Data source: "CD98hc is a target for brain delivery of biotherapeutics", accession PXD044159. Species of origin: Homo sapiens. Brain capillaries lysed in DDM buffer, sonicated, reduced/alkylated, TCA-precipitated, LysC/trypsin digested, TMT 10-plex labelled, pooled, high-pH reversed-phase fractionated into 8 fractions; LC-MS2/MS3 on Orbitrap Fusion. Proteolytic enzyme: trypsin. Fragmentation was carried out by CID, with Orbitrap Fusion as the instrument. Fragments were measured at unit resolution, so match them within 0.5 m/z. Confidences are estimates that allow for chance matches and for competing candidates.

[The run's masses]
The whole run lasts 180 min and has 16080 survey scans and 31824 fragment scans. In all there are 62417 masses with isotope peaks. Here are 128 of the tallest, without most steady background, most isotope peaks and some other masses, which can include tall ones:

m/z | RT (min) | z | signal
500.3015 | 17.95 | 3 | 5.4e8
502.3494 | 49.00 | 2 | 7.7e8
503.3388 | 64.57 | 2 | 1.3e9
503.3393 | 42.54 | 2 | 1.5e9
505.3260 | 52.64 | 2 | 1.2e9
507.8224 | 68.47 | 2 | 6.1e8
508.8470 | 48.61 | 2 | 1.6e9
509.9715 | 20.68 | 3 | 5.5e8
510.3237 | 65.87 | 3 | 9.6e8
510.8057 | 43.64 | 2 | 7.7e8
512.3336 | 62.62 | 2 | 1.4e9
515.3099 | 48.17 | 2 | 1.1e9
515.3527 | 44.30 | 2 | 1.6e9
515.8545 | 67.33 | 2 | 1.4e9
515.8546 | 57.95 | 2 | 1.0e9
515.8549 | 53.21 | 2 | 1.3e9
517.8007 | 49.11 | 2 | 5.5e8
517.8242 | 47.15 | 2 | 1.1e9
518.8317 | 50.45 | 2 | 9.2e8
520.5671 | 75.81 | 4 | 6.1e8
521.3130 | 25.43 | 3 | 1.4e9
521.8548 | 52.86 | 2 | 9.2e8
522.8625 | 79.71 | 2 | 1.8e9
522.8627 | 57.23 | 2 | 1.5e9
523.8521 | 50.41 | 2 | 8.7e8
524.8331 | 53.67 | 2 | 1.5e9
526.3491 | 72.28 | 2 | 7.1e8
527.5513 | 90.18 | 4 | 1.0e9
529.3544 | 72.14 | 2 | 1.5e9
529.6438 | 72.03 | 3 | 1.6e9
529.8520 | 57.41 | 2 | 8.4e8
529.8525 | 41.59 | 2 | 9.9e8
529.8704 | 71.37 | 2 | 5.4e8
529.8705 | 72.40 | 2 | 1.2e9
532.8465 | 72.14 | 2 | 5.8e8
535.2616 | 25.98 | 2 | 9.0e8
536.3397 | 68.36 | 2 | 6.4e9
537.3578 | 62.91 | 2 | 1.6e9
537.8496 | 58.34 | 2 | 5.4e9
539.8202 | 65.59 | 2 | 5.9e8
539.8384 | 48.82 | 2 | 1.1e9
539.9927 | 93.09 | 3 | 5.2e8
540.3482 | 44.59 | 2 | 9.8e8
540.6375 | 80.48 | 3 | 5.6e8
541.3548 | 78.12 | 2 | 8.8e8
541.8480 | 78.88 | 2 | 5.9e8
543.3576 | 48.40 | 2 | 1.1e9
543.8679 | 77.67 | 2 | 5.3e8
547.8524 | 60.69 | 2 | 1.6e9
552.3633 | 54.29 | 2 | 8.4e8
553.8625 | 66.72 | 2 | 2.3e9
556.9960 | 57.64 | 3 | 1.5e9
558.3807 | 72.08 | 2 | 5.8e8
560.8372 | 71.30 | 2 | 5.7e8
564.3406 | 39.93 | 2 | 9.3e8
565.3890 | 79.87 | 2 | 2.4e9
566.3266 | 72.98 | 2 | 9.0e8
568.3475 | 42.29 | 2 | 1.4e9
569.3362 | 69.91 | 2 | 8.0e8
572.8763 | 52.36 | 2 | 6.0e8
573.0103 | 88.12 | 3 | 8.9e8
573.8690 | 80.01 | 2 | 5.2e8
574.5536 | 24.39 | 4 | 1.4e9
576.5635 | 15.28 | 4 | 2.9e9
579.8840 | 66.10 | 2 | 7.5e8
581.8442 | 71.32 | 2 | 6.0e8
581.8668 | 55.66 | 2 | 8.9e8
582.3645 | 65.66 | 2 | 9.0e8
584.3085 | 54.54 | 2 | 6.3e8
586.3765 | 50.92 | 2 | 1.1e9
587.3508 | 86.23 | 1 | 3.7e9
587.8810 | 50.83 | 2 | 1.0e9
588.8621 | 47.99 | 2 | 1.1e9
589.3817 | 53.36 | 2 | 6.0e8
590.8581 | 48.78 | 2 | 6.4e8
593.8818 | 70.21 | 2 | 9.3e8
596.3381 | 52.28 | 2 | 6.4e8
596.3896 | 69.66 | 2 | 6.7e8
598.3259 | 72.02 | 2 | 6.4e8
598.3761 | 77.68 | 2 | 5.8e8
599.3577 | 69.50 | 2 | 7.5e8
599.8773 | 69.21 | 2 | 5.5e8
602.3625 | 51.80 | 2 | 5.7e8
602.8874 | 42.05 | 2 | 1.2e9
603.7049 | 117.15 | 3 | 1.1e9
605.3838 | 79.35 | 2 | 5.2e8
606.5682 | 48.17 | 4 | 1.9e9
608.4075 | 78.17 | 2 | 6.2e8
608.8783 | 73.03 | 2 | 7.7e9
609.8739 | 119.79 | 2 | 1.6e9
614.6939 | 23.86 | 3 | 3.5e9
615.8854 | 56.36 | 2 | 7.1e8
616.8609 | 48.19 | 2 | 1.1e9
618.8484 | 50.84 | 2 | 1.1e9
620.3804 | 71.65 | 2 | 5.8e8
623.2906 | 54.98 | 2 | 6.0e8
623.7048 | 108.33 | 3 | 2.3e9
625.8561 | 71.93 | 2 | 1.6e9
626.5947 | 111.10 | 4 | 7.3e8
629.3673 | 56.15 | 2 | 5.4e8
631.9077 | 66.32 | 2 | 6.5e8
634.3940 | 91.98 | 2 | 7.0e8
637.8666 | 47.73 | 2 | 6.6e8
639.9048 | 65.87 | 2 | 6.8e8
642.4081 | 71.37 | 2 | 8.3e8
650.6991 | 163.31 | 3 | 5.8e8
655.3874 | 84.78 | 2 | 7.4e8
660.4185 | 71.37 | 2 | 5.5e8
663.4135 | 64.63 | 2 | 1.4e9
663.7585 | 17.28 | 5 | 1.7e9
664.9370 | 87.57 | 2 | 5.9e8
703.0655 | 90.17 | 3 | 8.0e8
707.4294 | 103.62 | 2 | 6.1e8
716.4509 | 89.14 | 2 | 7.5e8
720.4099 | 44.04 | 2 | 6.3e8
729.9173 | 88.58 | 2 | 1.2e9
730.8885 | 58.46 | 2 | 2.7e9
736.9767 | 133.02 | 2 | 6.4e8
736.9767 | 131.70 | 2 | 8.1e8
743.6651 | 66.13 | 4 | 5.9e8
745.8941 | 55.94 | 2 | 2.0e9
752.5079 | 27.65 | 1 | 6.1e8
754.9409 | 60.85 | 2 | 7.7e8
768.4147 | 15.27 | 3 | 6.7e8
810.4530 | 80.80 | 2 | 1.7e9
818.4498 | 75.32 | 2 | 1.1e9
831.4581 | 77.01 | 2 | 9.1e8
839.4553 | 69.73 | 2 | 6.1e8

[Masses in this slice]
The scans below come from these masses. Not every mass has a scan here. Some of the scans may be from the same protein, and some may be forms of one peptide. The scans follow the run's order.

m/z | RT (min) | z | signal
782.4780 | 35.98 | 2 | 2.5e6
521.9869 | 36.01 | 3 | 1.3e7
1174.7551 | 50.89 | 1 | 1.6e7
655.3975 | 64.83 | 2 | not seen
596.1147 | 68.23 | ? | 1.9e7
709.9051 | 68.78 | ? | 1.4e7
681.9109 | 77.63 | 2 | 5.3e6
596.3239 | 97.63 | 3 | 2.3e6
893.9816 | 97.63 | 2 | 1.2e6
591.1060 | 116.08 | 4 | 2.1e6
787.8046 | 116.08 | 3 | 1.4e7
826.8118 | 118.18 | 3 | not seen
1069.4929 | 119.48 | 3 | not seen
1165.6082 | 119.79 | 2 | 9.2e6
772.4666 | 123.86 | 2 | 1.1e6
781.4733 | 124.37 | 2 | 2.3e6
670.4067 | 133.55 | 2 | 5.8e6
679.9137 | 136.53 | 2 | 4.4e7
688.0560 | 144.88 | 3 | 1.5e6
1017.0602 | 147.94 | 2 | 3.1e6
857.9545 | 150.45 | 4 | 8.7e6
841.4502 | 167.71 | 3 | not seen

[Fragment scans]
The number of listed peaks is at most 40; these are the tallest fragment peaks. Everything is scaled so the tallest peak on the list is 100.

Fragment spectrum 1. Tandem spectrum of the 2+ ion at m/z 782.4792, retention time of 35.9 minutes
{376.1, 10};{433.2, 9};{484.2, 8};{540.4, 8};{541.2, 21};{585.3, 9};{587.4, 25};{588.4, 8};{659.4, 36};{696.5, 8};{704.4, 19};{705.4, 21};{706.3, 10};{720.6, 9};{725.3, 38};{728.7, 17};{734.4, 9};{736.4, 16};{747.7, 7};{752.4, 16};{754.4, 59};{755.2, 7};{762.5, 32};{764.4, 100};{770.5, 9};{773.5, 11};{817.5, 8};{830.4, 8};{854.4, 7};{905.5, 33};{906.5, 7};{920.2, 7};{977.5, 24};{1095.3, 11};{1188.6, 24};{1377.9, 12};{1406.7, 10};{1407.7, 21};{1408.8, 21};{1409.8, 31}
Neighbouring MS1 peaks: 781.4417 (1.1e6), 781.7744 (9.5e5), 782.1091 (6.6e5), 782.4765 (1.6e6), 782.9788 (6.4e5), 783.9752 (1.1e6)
Putative IDs:
1) [+229.1629]-K[+229.1629]FGNPGEK[+229.1629]: firm, 99%
Protein: Probable ATP-dependent RNA helicase DDX5 (DDX5, P17844)
Peak assignments:
{376.1, 10} y1;{433.2, 9} n/a;{484.2, 8} n/a;{540.4, 8} n/a;{541.2, 21} n/a;{585.3, 9} n/a;{587.4, 25} b1;{588.4, 8} b1 isotope;{659.4, 36} y4;{696.5, 8} n/a;{704.4, 19} n/a;{705.4, 21} n/a;{706.3, 10} n/a;{720.6, 9} n/a;{725.3, 38} n/a;{728.7, 17} n/a;{734.4, 9} b2;{736.4, 16} n/a;{747.7, 7} n/a;{752.4, 16} n/a;{754.4, 59} n/a;{755.2, 7} n/a;{762.5, 32} n/a;{764.4, 100} n/a;{770.5, 9} n/a;{773.5, 11} n/a;{817.5, 8} n/a;{830.4, 8} y6;{854.4, 7} n/a;{905.5, 33} b4;{906.5, 7} b4 isotope;{920.2, 7} n/a;{977.5, 24} y7;{1095.3, 11} n/a;{1188.6, 24} b7;{1377.9, 12} n/a;{1406.7, 10} n/a;{1407.7, 21} n/a;{1408.8, 21} n/a;{1409.8, 31} n/a

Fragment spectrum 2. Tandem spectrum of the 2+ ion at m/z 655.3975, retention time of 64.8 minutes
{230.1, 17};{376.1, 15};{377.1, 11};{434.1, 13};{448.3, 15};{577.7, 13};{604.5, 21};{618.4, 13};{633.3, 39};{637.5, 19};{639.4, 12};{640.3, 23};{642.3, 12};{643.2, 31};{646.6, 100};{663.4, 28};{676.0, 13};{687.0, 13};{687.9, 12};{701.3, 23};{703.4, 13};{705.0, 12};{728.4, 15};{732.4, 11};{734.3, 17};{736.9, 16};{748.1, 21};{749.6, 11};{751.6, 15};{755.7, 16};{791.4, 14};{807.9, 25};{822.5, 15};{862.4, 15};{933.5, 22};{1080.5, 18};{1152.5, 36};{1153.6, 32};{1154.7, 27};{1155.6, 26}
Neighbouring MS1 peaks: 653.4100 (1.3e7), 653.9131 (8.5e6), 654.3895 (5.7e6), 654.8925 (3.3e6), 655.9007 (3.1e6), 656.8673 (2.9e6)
Putative IDs:
1) [+229.1629]-FAANSTLK[+229.1629]: firm, 98%
Protein: Zinc finger and BTB domain-containing protein 40 (ZBTB40, Q9NUA8)
Peak assignments:
{230.1, 17} n/a;{376.1, 15} y1;{377.1, 11} n/a;{434.1, 13} n/a;{448.3, 15} b2;{577.7, 13} n/a;{604.5, 21} n/a;{618.4, 13} n/a;{633.3, 39} b4;{637.5, 19} n/a;{639.4, 12} n/a;{640.3, 23} n/a;{642.3, 12} n/a;{643.2, 31} n/a;{646.6, 100} parent-H2O(2+);{663.4, 28} n/a;{676.0, 13} n/a;{687.0, 13} n/a;{687.9, 12} n/a;{701.3, 23} n/a;{703.4, 13} b5-NH3;{705.0, 12} n/a;{728.4, 15} n/a;{732.4, 11} n/a;{734.3, 17} n/a;{736.9, 16} n/a;{748.1, 21} n/a;{749.6, 11} n/a;{751.6, 15} n/a;{755.7, 16} n/a;{791.4, 14} y5;{807.9, 25} n/a;{822.5, 15} n/a;{862.4, 15} y6;{933.5, 22} y7;{1080.5, 18} n/a;{1152.5, 36} n/a;{1153.6, 32} n/a;{1154.7, 27} n/a;{1155.6, 26} n/a

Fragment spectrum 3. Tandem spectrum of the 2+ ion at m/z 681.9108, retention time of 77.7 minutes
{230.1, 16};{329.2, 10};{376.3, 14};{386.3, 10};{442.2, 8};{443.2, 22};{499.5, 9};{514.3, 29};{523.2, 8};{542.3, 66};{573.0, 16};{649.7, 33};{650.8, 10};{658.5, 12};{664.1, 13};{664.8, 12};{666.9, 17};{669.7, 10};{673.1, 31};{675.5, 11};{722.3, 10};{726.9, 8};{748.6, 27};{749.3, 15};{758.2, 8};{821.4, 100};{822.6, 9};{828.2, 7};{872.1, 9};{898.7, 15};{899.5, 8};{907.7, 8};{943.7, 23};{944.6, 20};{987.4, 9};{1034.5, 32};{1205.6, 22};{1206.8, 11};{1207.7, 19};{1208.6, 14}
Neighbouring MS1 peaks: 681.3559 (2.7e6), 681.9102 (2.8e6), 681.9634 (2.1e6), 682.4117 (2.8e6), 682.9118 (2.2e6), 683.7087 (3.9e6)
Putative IDs:
1) [+229.1629]-VGGVPSNFK[+229.1629]: firm, 99%
Protein: Laminin subunit alpha-4 (LAMA4, Q16363)
Peak assignments:
{230.1, 16} n/a;{329.2, 10} b1;{376.3, 14} y1;{386.3, 10} b2;{442.2, 8} n/a;{443.2, 22} b3;{499.5, 9} n/a;{514.3, 29} a4;{523.2, 8} y2;{542.3, 66} b4;{573.0, 16} n/a;{649.7, 33} n/a;{650.8, 10} n/a;{658.5, 12} n/a;{664.1, 13} n/a;{664.8, 12} n/a;{666.9, 17} n/a;{669.7, 10} n/a;{673.1, 31} parent-H2O(2+);{675.5, 11} n/a;{722.3, 10} n/a;{726.9, 8} n/a;{748.6, 27} n/a;{749.3, 15} n/a;{758.2, 8} n/a;{821.4, 100} y5;{822.6, 9} y5 isotope;{828.2, 7} n/a;{872.1, 9} n/a;{898.7, 15} n/a;{899.5, 8} n/a;{907.7, 8} n/a;{943.7, 23} n/a;{944.6, 20} n/a;{987.4, 9} b8;{1034.5, 32} y8;{1205.6, 22} n/a;{1206.8, 11} n/a;{1207.7, 19} n/a;{1208.6, 14} n/a

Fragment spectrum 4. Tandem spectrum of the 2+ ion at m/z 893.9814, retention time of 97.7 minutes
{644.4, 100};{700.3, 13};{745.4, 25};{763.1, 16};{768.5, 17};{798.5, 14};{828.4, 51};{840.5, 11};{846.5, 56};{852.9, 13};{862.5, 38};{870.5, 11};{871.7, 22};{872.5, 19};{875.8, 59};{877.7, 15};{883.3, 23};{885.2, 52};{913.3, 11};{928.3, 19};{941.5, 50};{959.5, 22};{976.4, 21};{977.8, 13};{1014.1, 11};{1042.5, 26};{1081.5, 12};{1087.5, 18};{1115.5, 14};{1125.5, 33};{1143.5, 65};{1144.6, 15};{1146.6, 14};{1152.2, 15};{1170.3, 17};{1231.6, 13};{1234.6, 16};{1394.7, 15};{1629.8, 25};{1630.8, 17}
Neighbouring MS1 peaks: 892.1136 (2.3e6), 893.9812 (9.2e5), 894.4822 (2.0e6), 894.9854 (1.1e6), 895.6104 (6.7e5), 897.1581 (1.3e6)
Putative IDs:
1) [+229.1629]-YC[+57.0215]FQITTPNGK[+229.1629]: firm, 99%
Protein: DCC-interacting protein 13-beta (APPL2, Q8NEU8)
Peak assignments:
{644.4, 100} y4;{700.3, 13} b3;{745.4, 25} y5;{763.1, 16} n/a;{768.5, 17} n/a;{798.5, 14} n/a;{828.4, 51} b4;{840.5, 11} n/a;{846.5, 56} y6;{852.9, 13} n/a;{862.5, 38} n/a;{870.5, 11} n/a;{871.7, 22} n/a;{872.5, 19} n/a;{875.8, 59} n/a;{877.7, 15} n/a;{883.3, 23} n/a;{885.2, 52} parent-H2O(2+);{913.3, 11} n/a;{928.3, 19} n/a;{941.5, 50} b5;{959.5, 22} y7;{976.4, 21} n/a;{977.8, 13} n/a;{1014.1, 11} n/a;{1042.5, 26} b6;{1081.5, 12} n/a;{1087.5, 18} y8;{1115.5, 14} a7;{1125.5, 33} b7-H2O;{1143.5, 65} b7;{1144.6, 15} b7 isotope;{1146.6, 14} n/a;{1152.2, 15} n/a;{1170.3, 17} n/a;{1231.6, 13} n/a;{1234.6, 16} y9;{1394.7, 15} y10 or b10-NH3;{1629.8, 25} n/a;{1630.8, 17} n/a

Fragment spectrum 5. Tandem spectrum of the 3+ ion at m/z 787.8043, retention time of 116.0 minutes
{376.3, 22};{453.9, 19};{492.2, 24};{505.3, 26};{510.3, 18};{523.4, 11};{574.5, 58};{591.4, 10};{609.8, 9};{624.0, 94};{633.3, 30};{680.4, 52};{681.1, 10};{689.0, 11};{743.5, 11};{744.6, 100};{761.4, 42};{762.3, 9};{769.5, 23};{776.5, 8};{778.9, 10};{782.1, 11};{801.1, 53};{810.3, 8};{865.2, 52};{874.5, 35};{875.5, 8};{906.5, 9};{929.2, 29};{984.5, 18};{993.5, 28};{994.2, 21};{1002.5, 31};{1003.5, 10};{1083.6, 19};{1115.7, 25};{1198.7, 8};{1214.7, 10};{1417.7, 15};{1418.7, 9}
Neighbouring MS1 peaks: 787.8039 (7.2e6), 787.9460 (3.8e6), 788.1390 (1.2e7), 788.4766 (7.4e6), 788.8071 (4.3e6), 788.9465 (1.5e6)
Putative IDs:
1) [+229.1629]-AQQVLHLQVLQLQQEK[+229.1629]: firm, 99%
Protein: Leucine zipper putative tumor suppressor 1 (LZTS1, Q9Y250)
Peak assignments:
{376.3, 22} y1;{453.9, 19} b6(2+);{492.2, 24} n/a;{505.3, 26} y2;{510.3, 18} b7(2+);{523.4, 11} n/a;{574.5, 58} b8(2+);{591.4, 10} n/a;{609.8, 9} n/a;{624.0, 94} b9(2+);{633.3, 30} y3;{680.4, 52} b10(2+);{681.1, 10} n/a;{689.0, 11} n/a;{743.5, 11} n/a;{744.6, 100} b11(2+);{761.4, 42} y4;{762.3, 9} y4 isotope;{769.5, 23} b5;{776.5, 8} n/a;{778.9, 10} n/a;{782.1, 11} parent-H2O(3+);{801.1, 53} b12(2+);{810.3, 8} n/a;{865.2, 52} b13(2+);{874.5, 35} y5;{875.5, 8} y5 isotope;{906.5, 9} b6;{929.2, 29} b14(2+);{984.5, 18} y6-H2O or b15-H2O(2+);{993.5, 28} b15(2+);{994.2, 21} n/a;{1002.5, 31} y6;{1003.5, 10} y6 isotope;{1083.6, 19} n/a;{1115.7, 25} y7;{1198.7, 8} n/a;{1214.7, 10} y8;{1417.7, 15} n/a;{1418.7, 9} n/a

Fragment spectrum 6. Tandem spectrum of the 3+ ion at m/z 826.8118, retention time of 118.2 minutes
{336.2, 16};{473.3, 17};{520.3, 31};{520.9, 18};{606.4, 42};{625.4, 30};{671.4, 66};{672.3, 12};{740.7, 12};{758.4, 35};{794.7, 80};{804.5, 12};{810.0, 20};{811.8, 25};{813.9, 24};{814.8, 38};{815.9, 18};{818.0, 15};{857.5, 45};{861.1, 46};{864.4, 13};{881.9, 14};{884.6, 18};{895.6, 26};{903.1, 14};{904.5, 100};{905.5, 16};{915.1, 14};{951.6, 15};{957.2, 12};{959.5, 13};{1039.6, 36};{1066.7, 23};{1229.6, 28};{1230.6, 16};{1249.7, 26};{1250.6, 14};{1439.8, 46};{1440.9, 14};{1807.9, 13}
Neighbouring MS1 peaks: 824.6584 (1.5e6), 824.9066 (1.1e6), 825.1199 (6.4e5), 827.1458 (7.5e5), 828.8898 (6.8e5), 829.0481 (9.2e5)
Putative IDs:
1) [+229.1629]-TAPVASTPSSTPIPALSPPTK[+229.1629]: good, 90%
Protein: Pogo transposable element with ZNF domain (POGZ, Q7Z3K3)
Peak assignments:
{336.2, 16} y4(2+);{473.3, 17} n/a;{520.3, 31} y8(2+);{520.9, 18} n/a;{606.4, 42} b11-H2O(2+);{625.4, 30} y10(2+);{671.4, 66} y4;{672.3, 12} y4 isotope;{740.7, 12} n/a;{758.4, 35} y5;{794.7, 80} n/a;{804.5, 12} b15(2+);{810.0, 20} n/a;{811.8, 25} y14(2+);{813.9, 24} n/a;{814.8, 38} n/a;{815.9, 18} n/a;{818.0, 15} n/a;{857.5, 45} b7;{861.1, 46} b16(2+);{864.4, 13} n/a;{881.9, 14} n/a;{884.6, 18} n/a;{895.6, 26} b17-H2O(2+);{903.1, 14} n/a;{904.5, 100} b17(2+);{905.5, 16} n/a;{915.1, 14} n/a;{951.6, 15} n/a;{957.2, 12} n/a;{959.5, 13} n/a;{1039.6, 36} y8;{1066.7, 23} n/a;{1229.6, 28} b11;{1230.6, 16} b11 isotope;{1249.7, 26} y10;{1250.6, 14} y10 isotope;{1439.8, 46} b13;{1440.9, 14} b13 isotope;{1807.9, 13} b17

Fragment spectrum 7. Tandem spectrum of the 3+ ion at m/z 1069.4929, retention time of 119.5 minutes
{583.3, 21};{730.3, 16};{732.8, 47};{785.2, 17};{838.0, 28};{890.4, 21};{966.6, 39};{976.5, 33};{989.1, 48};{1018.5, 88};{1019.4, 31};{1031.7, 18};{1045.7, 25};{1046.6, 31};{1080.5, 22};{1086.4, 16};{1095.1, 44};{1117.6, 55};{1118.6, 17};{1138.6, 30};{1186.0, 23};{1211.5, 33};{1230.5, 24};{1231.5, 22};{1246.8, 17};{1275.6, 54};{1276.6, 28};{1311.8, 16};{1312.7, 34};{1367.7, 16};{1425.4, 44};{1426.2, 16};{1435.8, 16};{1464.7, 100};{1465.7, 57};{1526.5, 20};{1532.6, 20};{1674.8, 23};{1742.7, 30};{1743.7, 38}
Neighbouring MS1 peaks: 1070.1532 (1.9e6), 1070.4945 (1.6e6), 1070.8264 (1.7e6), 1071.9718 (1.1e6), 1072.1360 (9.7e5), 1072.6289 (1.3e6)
Putative IDs:
1) [+229.1629]-GAPQFC[+57.0215]QPC[+57.0215]PC[+57.0215]PLPHLANFAESC[+57.0215]YR: firm, 99%
Protein: Laminin subunit alpha-4 (LAMA4, Q16363)
Peak assignments:
{583.3, 21} b4;{730.3, 16} b5;{732.8, 47} y12(2+);{785.2, 17} y6;{838.0, 28} y14(2+);{890.4, 21} b6;{966.6, 39} y16(2+);{976.5, 33} n/a;{989.1, 48} b15(2+);{1018.5, 88} b7;{1019.4, 31} b7 isotope;{1031.7, 18} n/a;{1045.7, 25} b16(2+);{1046.6, 31} y17(2+) or y8;{1080.5, 22} n/a;{1086.4, 16} n/a;{1095.1, 44} y18(2+);{1117.6, 55} y9;{1118.6, 17} y9 isotope;{1138.6, 30} n/a;{1186.0, 23} n/a;{1211.5, 33} b19(2+);{1230.5, 24} y10;{1231.5, 22} y10 isotope;{1246.8, 17} n/a;{1275.6, 54} b9;{1276.6, 28} b9 isotope;{1311.8, 16} b21(2+);{1312.7, 34} y21(2+);{1367.7, 16} y11;{1425.4, 44} y23(2+);{1426.2, 16} n/a;{1435.8, 16} n/a;{1464.7, 100} y12;{1465.7, 57} y12 isotope;{1526.5, 20} n/a;{1532.6, 20} b11;{1674.8, 23} y14;{1742.7, 30} b13;{1743.7, 38} b13 isotope

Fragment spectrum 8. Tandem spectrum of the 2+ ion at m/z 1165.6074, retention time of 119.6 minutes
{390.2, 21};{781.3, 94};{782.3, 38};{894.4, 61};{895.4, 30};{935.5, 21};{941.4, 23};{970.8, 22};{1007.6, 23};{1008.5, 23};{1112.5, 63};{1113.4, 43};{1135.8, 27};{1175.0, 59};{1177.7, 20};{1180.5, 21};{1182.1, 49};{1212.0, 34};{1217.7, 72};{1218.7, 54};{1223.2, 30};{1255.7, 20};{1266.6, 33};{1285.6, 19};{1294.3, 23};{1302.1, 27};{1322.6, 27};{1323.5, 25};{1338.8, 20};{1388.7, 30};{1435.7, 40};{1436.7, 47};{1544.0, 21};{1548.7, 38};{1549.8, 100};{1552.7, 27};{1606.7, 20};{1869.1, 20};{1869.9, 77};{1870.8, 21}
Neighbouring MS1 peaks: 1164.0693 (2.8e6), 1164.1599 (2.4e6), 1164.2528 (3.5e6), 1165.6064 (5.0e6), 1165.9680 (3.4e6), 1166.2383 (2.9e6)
Putative IDs:
1) [+229.1629]-C[+57.0215]APGYYGNPLLIGSTC[+57.0215]K[+229.1629] at M+1: tentative, 50%
2) [+229.1629]-C[+57.0215]APGYYGN[+0.9840]PLLIGSTC[+57.0215]K[+229.1629]: speculative, 35%
A deamidated peptide is hard to tell from a heavier isotope of the unmodified one.
Protein: Laminin subunit alpha-4 (LAMA4, Q16363)
Peak assignments (first sequence):
{390.2, 21} b1;{781.3, 94} y5;{782.3, 38} y5 isotope;{894.4, 61} y6;{895.4, 30} y6 isotope;{935.5, 21} n/a;{941.4, 23} b6;{970.8, 22} y16(2+);{1007.6, 23} y7;{1008.5, 23} n/a;{1112.5, 63} b8;{1113.4, 43} b8 isotope;{1135.8, 27} n/a;{1175.0, 59} n/a;{1177.7, 20} n/a;{1180.5, 21} n/a;{1182.1, 49} n/a;{1212.0, 34} n/a;{1217.7, 72} y9;{1218.7, 54} y9 isotope;{1223.2, 30} n/a;{1255.7, 20} n/a;{1266.6, 33} n/a;{1285.6, 19} n/a;{1294.3, 23} n/a;{1302.1, 27} n/a;{1322.6, 27} b10;{1323.5, 25} b10 isotope;{1338.8, 20} n/a;{1388.7, 30} y11;{1435.7, 40} b11;{1436.7, 47} n/a;{1544.0, 21} n/a;{1548.7, 38} b12;{1549.8, 100} n/a;{1552.7, 27} n/a;{1606.7, 20} n/a;{1869.1, 20} n/a;{1869.9, 77} n/a;{1870.8, 21} n/a

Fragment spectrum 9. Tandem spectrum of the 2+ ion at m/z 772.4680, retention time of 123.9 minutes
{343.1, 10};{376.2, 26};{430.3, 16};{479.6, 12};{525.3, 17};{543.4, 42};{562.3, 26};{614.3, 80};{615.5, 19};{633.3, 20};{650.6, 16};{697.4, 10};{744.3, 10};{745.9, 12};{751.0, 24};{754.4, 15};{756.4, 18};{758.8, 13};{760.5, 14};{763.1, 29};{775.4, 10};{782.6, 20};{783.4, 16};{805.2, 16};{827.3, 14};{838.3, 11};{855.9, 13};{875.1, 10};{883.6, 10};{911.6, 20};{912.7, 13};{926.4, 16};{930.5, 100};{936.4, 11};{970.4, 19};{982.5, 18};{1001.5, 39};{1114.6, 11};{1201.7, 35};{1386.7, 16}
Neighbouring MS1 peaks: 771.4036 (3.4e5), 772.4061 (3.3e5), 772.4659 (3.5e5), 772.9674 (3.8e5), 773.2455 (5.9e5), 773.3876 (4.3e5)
Putative IDs:
1) [+229.1629]-LSLAPAEAWK[+229.1629]: firm, 99%
Protein: Roundabout homolog 4 (ROBO4, Q8WZ75)
Peak assignments:
{343.1, 10} b1;{376.2, 26} y1;{430.3, 16} b2;{479.6, 12} n/a;{525.3, 17} b3-H2O;{543.4, 42} b3;{562.3, 26} y2;{614.3, 80} b4;{615.5, 19} n/a;{633.3, 20} y3;{650.6, 16} n/a;{697.4, 10} n/a;{744.3, 10} n/a;{745.9, 12} n/a;{751.0, 24} n/a;{754.4, 15} n/a;{756.4, 18} n/a;{758.8, 13} n/a;{760.5, 14} n/a;{763.1, 29} n/a;{775.4, 10} n/a;{782.6, 20} b6;{783.4, 16} n/a;{805.2, 16} n/a;{827.3, 14} n/a;{838.3, 11} n/a;{855.9, 13} n/a;{875.1, 10} n/a;{883.6, 10} n/a;{911.6, 20} b7;{912.7, 13} b7 isotope;{926.4, 16} n/a;{930.5, 100} y6;{936.4, 11} n/a;{970.4, 19} n/a;{982.5, 18} b8;{1001.5, 39} y7;{1114.6, 11} y8;{1201.7, 35} y9;{1386.7, 16} n/a

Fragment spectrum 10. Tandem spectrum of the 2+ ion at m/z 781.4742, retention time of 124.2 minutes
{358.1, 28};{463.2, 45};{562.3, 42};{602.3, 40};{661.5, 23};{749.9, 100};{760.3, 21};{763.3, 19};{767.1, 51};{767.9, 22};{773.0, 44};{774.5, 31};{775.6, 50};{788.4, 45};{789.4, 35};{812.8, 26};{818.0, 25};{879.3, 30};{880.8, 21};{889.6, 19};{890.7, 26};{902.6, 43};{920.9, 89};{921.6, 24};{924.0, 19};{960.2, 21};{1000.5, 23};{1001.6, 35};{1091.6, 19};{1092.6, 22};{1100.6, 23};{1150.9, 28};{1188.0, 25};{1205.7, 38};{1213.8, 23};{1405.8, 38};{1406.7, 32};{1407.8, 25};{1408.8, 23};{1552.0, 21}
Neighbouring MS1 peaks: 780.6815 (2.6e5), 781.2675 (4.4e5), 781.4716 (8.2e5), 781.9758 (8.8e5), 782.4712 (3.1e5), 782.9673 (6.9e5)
Putative IDs:
1) [+229.1629]-QLMADLVVSK[+229.1629]: firm, 99%
Protein: Synapsin-3 (SYN3, O14994)
Peak assignments:
{358.1, 28} b1;{463.2, 45} y2;{562.3, 42} y3;{602.3, 40} b3;{661.5, 23} y4;{749.9, 100} n/a;{760.3, 21} a5;{763.3, 19} n/a;{767.1, 51} n/a;{767.9, 22} n/a;{773.0, 44} n/a;{774.5, 31} y5;{775.6, 50} n/a;{788.4, 45} b5;{789.4, 35} n/a;{812.8, 26} n/a;{818.0, 25} n/a;{879.3, 30} n/a;{880.8, 21} n/a;{889.6, 19} y6;{890.7, 26} n/a;{902.6, 43} n/a;{920.9, 89} n/a;{921.6, 24} n/a;{924.0, 19} n/a;{960.2, 21} n/a;{1000.5, 23} b7;{1001.6, 35} n/a;{1091.6, 19} y8;{1092.6, 22} n/a;{1100.6, 23} n/a;{1150.9, 28} n/a;{1188.0, 25} n/a;{1205.7, 38} n/a;{1213.8, 23} n/a;{1405.8, 38} n/a;{1406.7, 32} n/a;{1407.8, 25} n/a;{1408.8, 23} n/a;{1552.0, 21} n/a

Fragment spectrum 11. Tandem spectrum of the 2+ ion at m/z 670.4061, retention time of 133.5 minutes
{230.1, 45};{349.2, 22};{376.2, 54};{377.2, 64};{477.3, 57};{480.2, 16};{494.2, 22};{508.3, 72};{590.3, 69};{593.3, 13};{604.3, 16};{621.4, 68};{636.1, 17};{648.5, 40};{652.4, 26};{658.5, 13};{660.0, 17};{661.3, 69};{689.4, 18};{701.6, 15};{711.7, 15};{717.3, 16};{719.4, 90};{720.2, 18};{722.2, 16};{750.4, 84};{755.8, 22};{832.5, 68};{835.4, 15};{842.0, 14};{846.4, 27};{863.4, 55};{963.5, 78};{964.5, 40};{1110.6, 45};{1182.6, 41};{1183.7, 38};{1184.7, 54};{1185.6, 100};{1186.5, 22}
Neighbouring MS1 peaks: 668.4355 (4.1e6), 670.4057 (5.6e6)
Putative IDs:
1) [+229.1629]-FMIELTK[+229.1629]: firm, 99%
Protein: Zinc finger MYM-type protein 4 (ZMYM4, Q5VZL5)
Peak assignments:
{230.1, 45} n/a;{349.2, 22} a1;{376.2, 54} y1;{377.2, 64} b1;{477.3, 57} y2;{480.2, 16} a2;{494.2, 22} n/a;{508.3, 72} b2;{590.3, 69} y3;{593.3, 13} a3;{604.3, 16} b3-NH3;{621.4, 68} b3;{636.1, 17} n/a;{648.5, 40} n/a;{652.4, 26} n/a;{658.5, 13} n/a;{660.0, 17} n/a;{661.3, 69} parent-H2O(2+);{689.4, 18} n/a;{701.6, 15} n/a;{711.7, 15} n/a;{717.3, 16} n/a;{719.4, 90} y4;{720.2, 18} n/a;{722.2, 16} n/a;{750.4, 84} b4;{755.8, 22} n/a;{832.5, 68} y5;{835.4, 15} n/a;{842.0, 14} n/a;{846.4, 27} n/a;{863.4, 55} b5;{963.5, 78} y6;{964.5, 40} n/a;{1110.6, 45} n/a;{1182.6, 41} n/a;{1183.7, 38} n/a;{1184.7, 54} n/a;{1185.6, 100} n/a;{1186.5, 22} n/a

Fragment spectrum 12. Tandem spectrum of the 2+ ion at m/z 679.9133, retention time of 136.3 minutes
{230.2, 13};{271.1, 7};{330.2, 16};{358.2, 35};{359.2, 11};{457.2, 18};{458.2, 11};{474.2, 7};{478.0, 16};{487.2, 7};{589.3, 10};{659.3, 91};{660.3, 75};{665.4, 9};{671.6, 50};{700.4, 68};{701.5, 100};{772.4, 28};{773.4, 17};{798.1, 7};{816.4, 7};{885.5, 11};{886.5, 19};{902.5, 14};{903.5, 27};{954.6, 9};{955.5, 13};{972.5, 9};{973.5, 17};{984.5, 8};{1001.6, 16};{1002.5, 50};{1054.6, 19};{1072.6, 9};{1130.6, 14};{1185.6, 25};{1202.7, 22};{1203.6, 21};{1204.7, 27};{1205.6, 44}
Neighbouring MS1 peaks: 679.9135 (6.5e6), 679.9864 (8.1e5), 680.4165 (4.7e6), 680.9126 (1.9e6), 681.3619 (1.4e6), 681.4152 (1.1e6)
Putative IDs:
1) [+229.1629]-QVSDLISVLR: firm, 99%
Protein: Probable ATP-dependent RNA helicase DDX5 (DDX5, P17844)
Peak assignments:
{230.2, 13} n/a;{271.1, 7} y2-NH3;{330.2, 16} a1;{358.2, 35} b1;{359.2, 11} b1 isotope;{457.2, 18} b2;{458.2, 11} n/a;{474.2, 7} y4;{478.0, 16} n/a;{487.2, 7} n/a;{589.3, 10} n/a;{659.3, 91} b4;{660.3, 75} n/a;{665.4, 9} n/a;{671.6, 50} n/a;{700.4, 68} y6;{701.5, 100} n/a;{772.4, 28} b5;{773.4, 17} b5 isotope;{798.1, 7} n/a;{816.4, 7} n/a;{885.5, 11} b6;{886.5, 19} n/a;{902.5, 14} y8;{903.5, 27} n/a;{954.6, 9} b7-H2O;{955.5, 13} b7-NH3;{972.5, 9} b7;{973.5, 17} n/a;{984.5, 8} y9-NH3;{1001.6, 16} y9;{1002.5, 50} n/a;{1054.6, 19} b8-NH3;{1072.6, 9} n/a;{1130.6, 14} n/a;{1185.6, 25} n/a;{1202.7, 22} n/a;{1203.6, 21} n/a;{1204.7, 27} n/a;{1205.6, 44} n/a

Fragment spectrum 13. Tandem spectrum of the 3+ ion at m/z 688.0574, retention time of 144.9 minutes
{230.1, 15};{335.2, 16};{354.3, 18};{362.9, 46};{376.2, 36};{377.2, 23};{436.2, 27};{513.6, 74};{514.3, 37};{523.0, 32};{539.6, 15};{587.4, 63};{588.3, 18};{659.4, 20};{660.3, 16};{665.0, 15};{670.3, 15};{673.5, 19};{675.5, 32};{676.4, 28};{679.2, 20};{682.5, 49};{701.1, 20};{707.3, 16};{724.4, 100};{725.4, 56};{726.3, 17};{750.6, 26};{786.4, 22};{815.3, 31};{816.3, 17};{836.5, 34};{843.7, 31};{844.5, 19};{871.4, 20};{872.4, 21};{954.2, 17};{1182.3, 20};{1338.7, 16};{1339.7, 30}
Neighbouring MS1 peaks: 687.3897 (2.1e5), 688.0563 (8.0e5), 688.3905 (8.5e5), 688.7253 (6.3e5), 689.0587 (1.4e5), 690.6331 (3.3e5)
Putative IDs:
1) [+229.1629]-FPLVEQTFFPNHK[+229.1629]: firm, 99%
Protein: Synapsin-3 (SYN3, O14994)
Peak assignments:
{230.1, 15} n/a;{335.2, 16} n/a;{354.3, 18} n/a;{362.9, 46} y4(2+);{376.2, 36} y1;{377.2, 23} n/a;{436.2, 27} y5(2+);{513.6, 74} n/a;{514.3, 37} n/a;{523.0, 32} b7(2+);{539.6, 15} n/a;{587.4, 63} b3;{588.3, 18} b3 isotope;{659.4, 20} n/a;{660.3, 16} n/a;{665.0, 15} n/a;{670.3, 15} b9(2+);{673.5, 19} n/a;{675.5, 32} n/a;{676.4, 28} n/a;{679.2, 20} n/a;{682.5, 49} n/a;{701.1, 20} n/a;{707.3, 16} y4-NH3;{724.4, 100} y4;{725.4, 56} y4 isotope;{726.3, 17} n/a;{750.6, 26} n/a;{786.4, 22} y11-NH3(2+) or y11-H2O(2+);{815.3, 31} n/a;{816.3, 17} n/a;{836.5, 34} n/a;{843.7, 31} y12(2+) or b12(2+);{844.5, 19} n/a;{871.4, 20} y5;{872.4, 21} n/a;{954.2, 17} n/a;{1182.3, 20} n/a;{1338.7, 16} b9;{1339.7, 30} n/a

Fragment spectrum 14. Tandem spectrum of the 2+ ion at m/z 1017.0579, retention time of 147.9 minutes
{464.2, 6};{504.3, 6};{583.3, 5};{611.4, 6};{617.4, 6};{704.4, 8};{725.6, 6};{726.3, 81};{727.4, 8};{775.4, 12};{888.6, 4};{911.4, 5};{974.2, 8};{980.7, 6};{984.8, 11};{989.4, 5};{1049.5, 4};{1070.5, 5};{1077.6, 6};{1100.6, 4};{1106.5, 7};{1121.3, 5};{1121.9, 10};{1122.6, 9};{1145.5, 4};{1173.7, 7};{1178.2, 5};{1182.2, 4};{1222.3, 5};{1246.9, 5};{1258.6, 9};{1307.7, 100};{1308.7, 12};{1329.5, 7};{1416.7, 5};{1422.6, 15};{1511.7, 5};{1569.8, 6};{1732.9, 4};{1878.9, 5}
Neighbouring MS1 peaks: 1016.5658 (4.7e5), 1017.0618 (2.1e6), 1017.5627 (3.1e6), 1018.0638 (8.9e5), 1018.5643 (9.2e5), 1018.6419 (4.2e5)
Putative IDs:
1) [+229.1629]-AYFN[+0.9840]GQSFIASIQK[+229.1629]: good, 85%
2) [+229.1629]-AYFNGQ[+0.9840]SFIASIQK[+229.1629]: speculative, 15%
Same sequence; the site is what is uncertain.
Protein: Laminin subunit alpha-4 (LAMA4, Q16363)
Peak assignments (first sequence):
{464.2, 6} b2;{504.3, 6} y2;{583.3, 5} a3;{611.4, 6} b3;{617.4, 6} y3;{704.4, 8} y4;{725.6, 6} n/a;{726.3, 81} b4;{727.4, 8} b4 isotope;{775.4, 12} y5;{888.6, 4} y6;{911.4, 5} b6;{974.2, 8} n/a;{980.7, 6} n/a;{984.8, 11} n/a;{989.4, 5} n/a;{1049.5, 4} n/a;{1070.5, 5} n/a;{1077.6, 6} n/a;{1100.6, 4} n/a;{1106.5, 7} n/a;{1121.3, 5} n/a;{1121.9, 10} n/a;{1122.6, 9} y8;{1145.5, 4} b8;{1173.7, 7} n/a;{1178.2, 5} n/a;{1182.2, 4} n/a;{1222.3, 5} n/a;{1246.9, 5} n/a;{1258.6, 9} b9;{1307.7, 100} y10;{1308.7, 12} y10 isotope;{1329.5, 7} b10;{1416.7, 5} b11;{1422.6, 15} y11;{1511.7, 5} b12-H2O;{1569.8, 6} y12;{1732.9, 4} y13;{1878.9, 5} n/a

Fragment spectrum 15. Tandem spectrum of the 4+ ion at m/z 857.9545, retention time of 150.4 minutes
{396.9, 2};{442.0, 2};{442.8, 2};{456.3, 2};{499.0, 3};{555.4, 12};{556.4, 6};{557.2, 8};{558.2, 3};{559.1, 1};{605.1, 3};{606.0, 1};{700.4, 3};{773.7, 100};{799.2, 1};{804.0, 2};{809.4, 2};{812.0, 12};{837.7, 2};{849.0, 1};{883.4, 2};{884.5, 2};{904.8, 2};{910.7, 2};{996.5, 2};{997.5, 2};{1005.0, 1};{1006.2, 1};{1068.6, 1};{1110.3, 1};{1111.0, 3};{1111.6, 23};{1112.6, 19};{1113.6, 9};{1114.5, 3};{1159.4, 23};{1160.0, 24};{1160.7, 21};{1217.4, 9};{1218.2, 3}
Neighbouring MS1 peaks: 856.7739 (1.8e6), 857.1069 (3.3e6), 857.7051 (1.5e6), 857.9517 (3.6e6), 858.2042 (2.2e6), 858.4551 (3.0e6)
Putative IDs:
1) [+229.1629]-LLVPC[+57.0215]ALDPPNPNC[+57.0215]YVC[+57.0215]ASK[+229.1629]PEVTVR at M+1: fair, 80%
2) [+229.1629]-LLVPC[+57.0215]ALDPPN[+0.9840]PNC[+57.0215]YVC[+57.0215]ASK[+229.1629]PEVTVR: speculative, 5%
A deamidated peptide is hard to tell from a heavier isotope of the unmodified one.
Protein: SUMO-activating enzyme subunit 2 (UBA2, Q9UBT2)
Peak assignments (first sequence):
{396.9, 2} n/a;{442.0, 2} n/a;{442.8, 2} n/a;{456.3, 2} n/a;{499.0, 3} b7(2+);{555.4, 12} b3;{556.4, 6} n/a;{557.2, 8} n/a;{558.2, 3} n/a;{559.1, 1} n/a;{605.1, 3} n/a;{606.0, 1} n/a;{700.4, 3} y6;{773.7, 100} n/a;{799.2, 1} n/a;{804.0, 2} n/a;{809.4, 2} n/a;{812.0, 12} n/a;{837.7, 2} n/a;{849.0, 1} n/a;{883.4, 2} n/a;{884.5, 2} n/a;{904.8, 2} n/a;{910.7, 2} n/a;{996.5, 2} n/a;{997.5, 2} n/a;{1005.0, 1} n/a;{1006.2, 1} n/a;{1068.6, 1} n/a;{1110.3, 1} n/a;{1111.0, 3} y17(2+);{1111.6, 23} b8;{1112.6, 19} b8 isotope;{1113.6, 9} n/a;{1114.5, 3} n/a;{1159.4, 23} y18(2+);{1160.0, 24} n/a;{1160.7, 21} n/a;{1217.4, 9} n/a;{1218.2, 3} n/a

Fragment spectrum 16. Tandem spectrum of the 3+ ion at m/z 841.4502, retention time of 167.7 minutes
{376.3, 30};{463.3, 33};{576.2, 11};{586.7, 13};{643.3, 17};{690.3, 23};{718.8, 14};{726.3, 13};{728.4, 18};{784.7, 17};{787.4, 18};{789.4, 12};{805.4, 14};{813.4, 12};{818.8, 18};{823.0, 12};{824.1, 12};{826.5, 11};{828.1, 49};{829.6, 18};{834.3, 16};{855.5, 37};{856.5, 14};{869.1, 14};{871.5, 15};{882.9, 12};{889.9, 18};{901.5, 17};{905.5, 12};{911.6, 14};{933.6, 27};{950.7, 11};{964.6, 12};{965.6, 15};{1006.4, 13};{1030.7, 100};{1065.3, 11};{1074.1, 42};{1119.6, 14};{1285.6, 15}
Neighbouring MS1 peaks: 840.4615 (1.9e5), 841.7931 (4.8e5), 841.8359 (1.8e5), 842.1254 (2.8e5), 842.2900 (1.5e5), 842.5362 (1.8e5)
Putative IDs:
1) [+229.1629]-LDINGLPYGLC[+57.0215]AGC[+57.0215]VNLSK[+229.1629]: good, 90%
Protein: Zinc finger protein 521 (ZNF521, Q96K83)
Peak assignments:
{376.3, 30} y1;{463.3, 33} y2;{576.2, 11} y3;{586.7, 13} b9(2+);{643.3, 17} b10(2+);{690.3, 23} y4;{718.8, 14} n/a;{726.3, 13} n/a;{728.4, 18} n/a;{784.7, 17} n/a;{787.4, 18} b13(2+);{789.4, 12} y5;{805.4, 14} n/a;{813.4, 12} n/a;{818.8, 18} n/a;{823.0, 12} n/a;{824.1, 12} n/a;{826.5, 11} n/a;{828.1, 49} n/a;{829.6, 18} n/a;{834.3, 16} y13(2+);{855.5, 37} b6;{856.5, 14} b6 isotope;{869.1, 14} n/a;{871.5, 15} n/a;{882.9, 12} n/a;{889.9, 18} n/a;{901.5, 17} n/a;{905.5, 12} n/a;{911.6, 14} n/a;{933.6, 27} n/a;{950.7, 11} n/a;{964.6, 12} n/a;{965.6, 15} n/a;{1006.4, 13} y7;{1030.7, 100} b17(2+);{1065.3, 11} b18-H2O(2+);{1074.1, 42} b18(2+);{1119.6, 14} n/a;{1285.6, 15} b10

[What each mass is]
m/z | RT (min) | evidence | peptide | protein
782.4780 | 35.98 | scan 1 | [+229.1629]-K[+229.1629]FGNPGEK[+229.1629] | DDX5
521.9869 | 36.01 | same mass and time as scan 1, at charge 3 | [+229.1629]-K[+229.1629]FGNPGEK[+229.1629] | DDX5
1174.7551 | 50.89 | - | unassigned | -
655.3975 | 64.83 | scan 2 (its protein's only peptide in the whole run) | [+229.1629]-FAANSTLK[+229.1629] | ZBTB40 (rests on one peptide)
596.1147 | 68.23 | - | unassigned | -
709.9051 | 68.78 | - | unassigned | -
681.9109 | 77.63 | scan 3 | [+229.1629]-VGGVPSNFK[+229.1629] | LAMA4
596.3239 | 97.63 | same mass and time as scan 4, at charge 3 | [+229.1629]-YC[+57.0215]FQITTPNGK[+229.1629] | APPL2
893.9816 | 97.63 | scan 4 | [+229.1629]-YC[+57.0215]FQITTPNGK[+229.1629] | APPL2
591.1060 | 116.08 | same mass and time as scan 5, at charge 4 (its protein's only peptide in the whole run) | [+229.1629]-AQQVLHLQVLQLQQEK[+229.1629] | LZTS1 (rests on one peptide)
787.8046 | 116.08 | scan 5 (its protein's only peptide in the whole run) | [+229.1629]-AQQVLHLQVLQLQQEK[+229.1629] | LZTS1 (rests on one peptide)
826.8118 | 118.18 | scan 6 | [+229.1629]-TAPVASTPSSTPIPALSPPTK[+229.1629] | POGZ
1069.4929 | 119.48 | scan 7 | [+229.1629]-GAPQFC[+57.0215]QPC[+57.0215]PC[+57.0215]PLPHLANFAESC[+57.0215]YR | LAMA4
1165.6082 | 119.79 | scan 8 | [+229.1629]-C[+57.0215]APGYYGNPLLIGSTC[+57.0215]K[+229.1629] at M+1 (uncertain) | LAMA4
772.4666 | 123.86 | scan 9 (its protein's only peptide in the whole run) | [+229.1629]-LSLAPAEAWK[+229.1629] | ROBO4 (rests on one peptide)
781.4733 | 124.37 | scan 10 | [+229.1629]-QLMADLVVSK[+229.1629] | SYN3
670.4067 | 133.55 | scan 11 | [+229.1629]-FMIELTK[+229.1629] | ZMYM4
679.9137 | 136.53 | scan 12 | [+229.1629]-QVSDLISVLR | DDX5
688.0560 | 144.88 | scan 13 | [+229.1629]-FPLVEQTFFPNHK[+229.1629] | SYN3
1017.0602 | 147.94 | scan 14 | [+229.1629]-AYFN[+0.9840]GQSFIASIQK[+229.1629] (site uncertain) | LAMA4
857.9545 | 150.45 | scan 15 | [+229.1629]-LLVPC[+57.0215]ALDPPNPNC[+57.0215]YVC[+57.0215]ASK[+229.1629]PEVTVR at M+1 (uncertain) | UBA2
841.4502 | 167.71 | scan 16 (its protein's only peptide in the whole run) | [+229.1629]-LDINGLPYGLC[+57.0215]AGC[+57.0215]VNLSK[+229.1629] | ZNF521 (rests on one peptide)

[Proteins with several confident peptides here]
- Scans 1 and 12: 2 peptides of Probable ATP-dependent RNA helicase DDX5 (DDX5, P17844). These scans cover residues 33-40 and 452-461 of its 614 residues.
- Scans 3, 7, 8 and 14: 4 peptides of Laminin subunit alpha-4 (LAMA4, Q16363). These scans cover residues 124-148, 169-185, 984-992 and 1237-1250 of its 1823 residues.
- Scans 10 and 13: 2 peptides of Synapsin-3 (SYN3, O14994). These scans cover residues 223-235 and 383-392 of its 580 residues.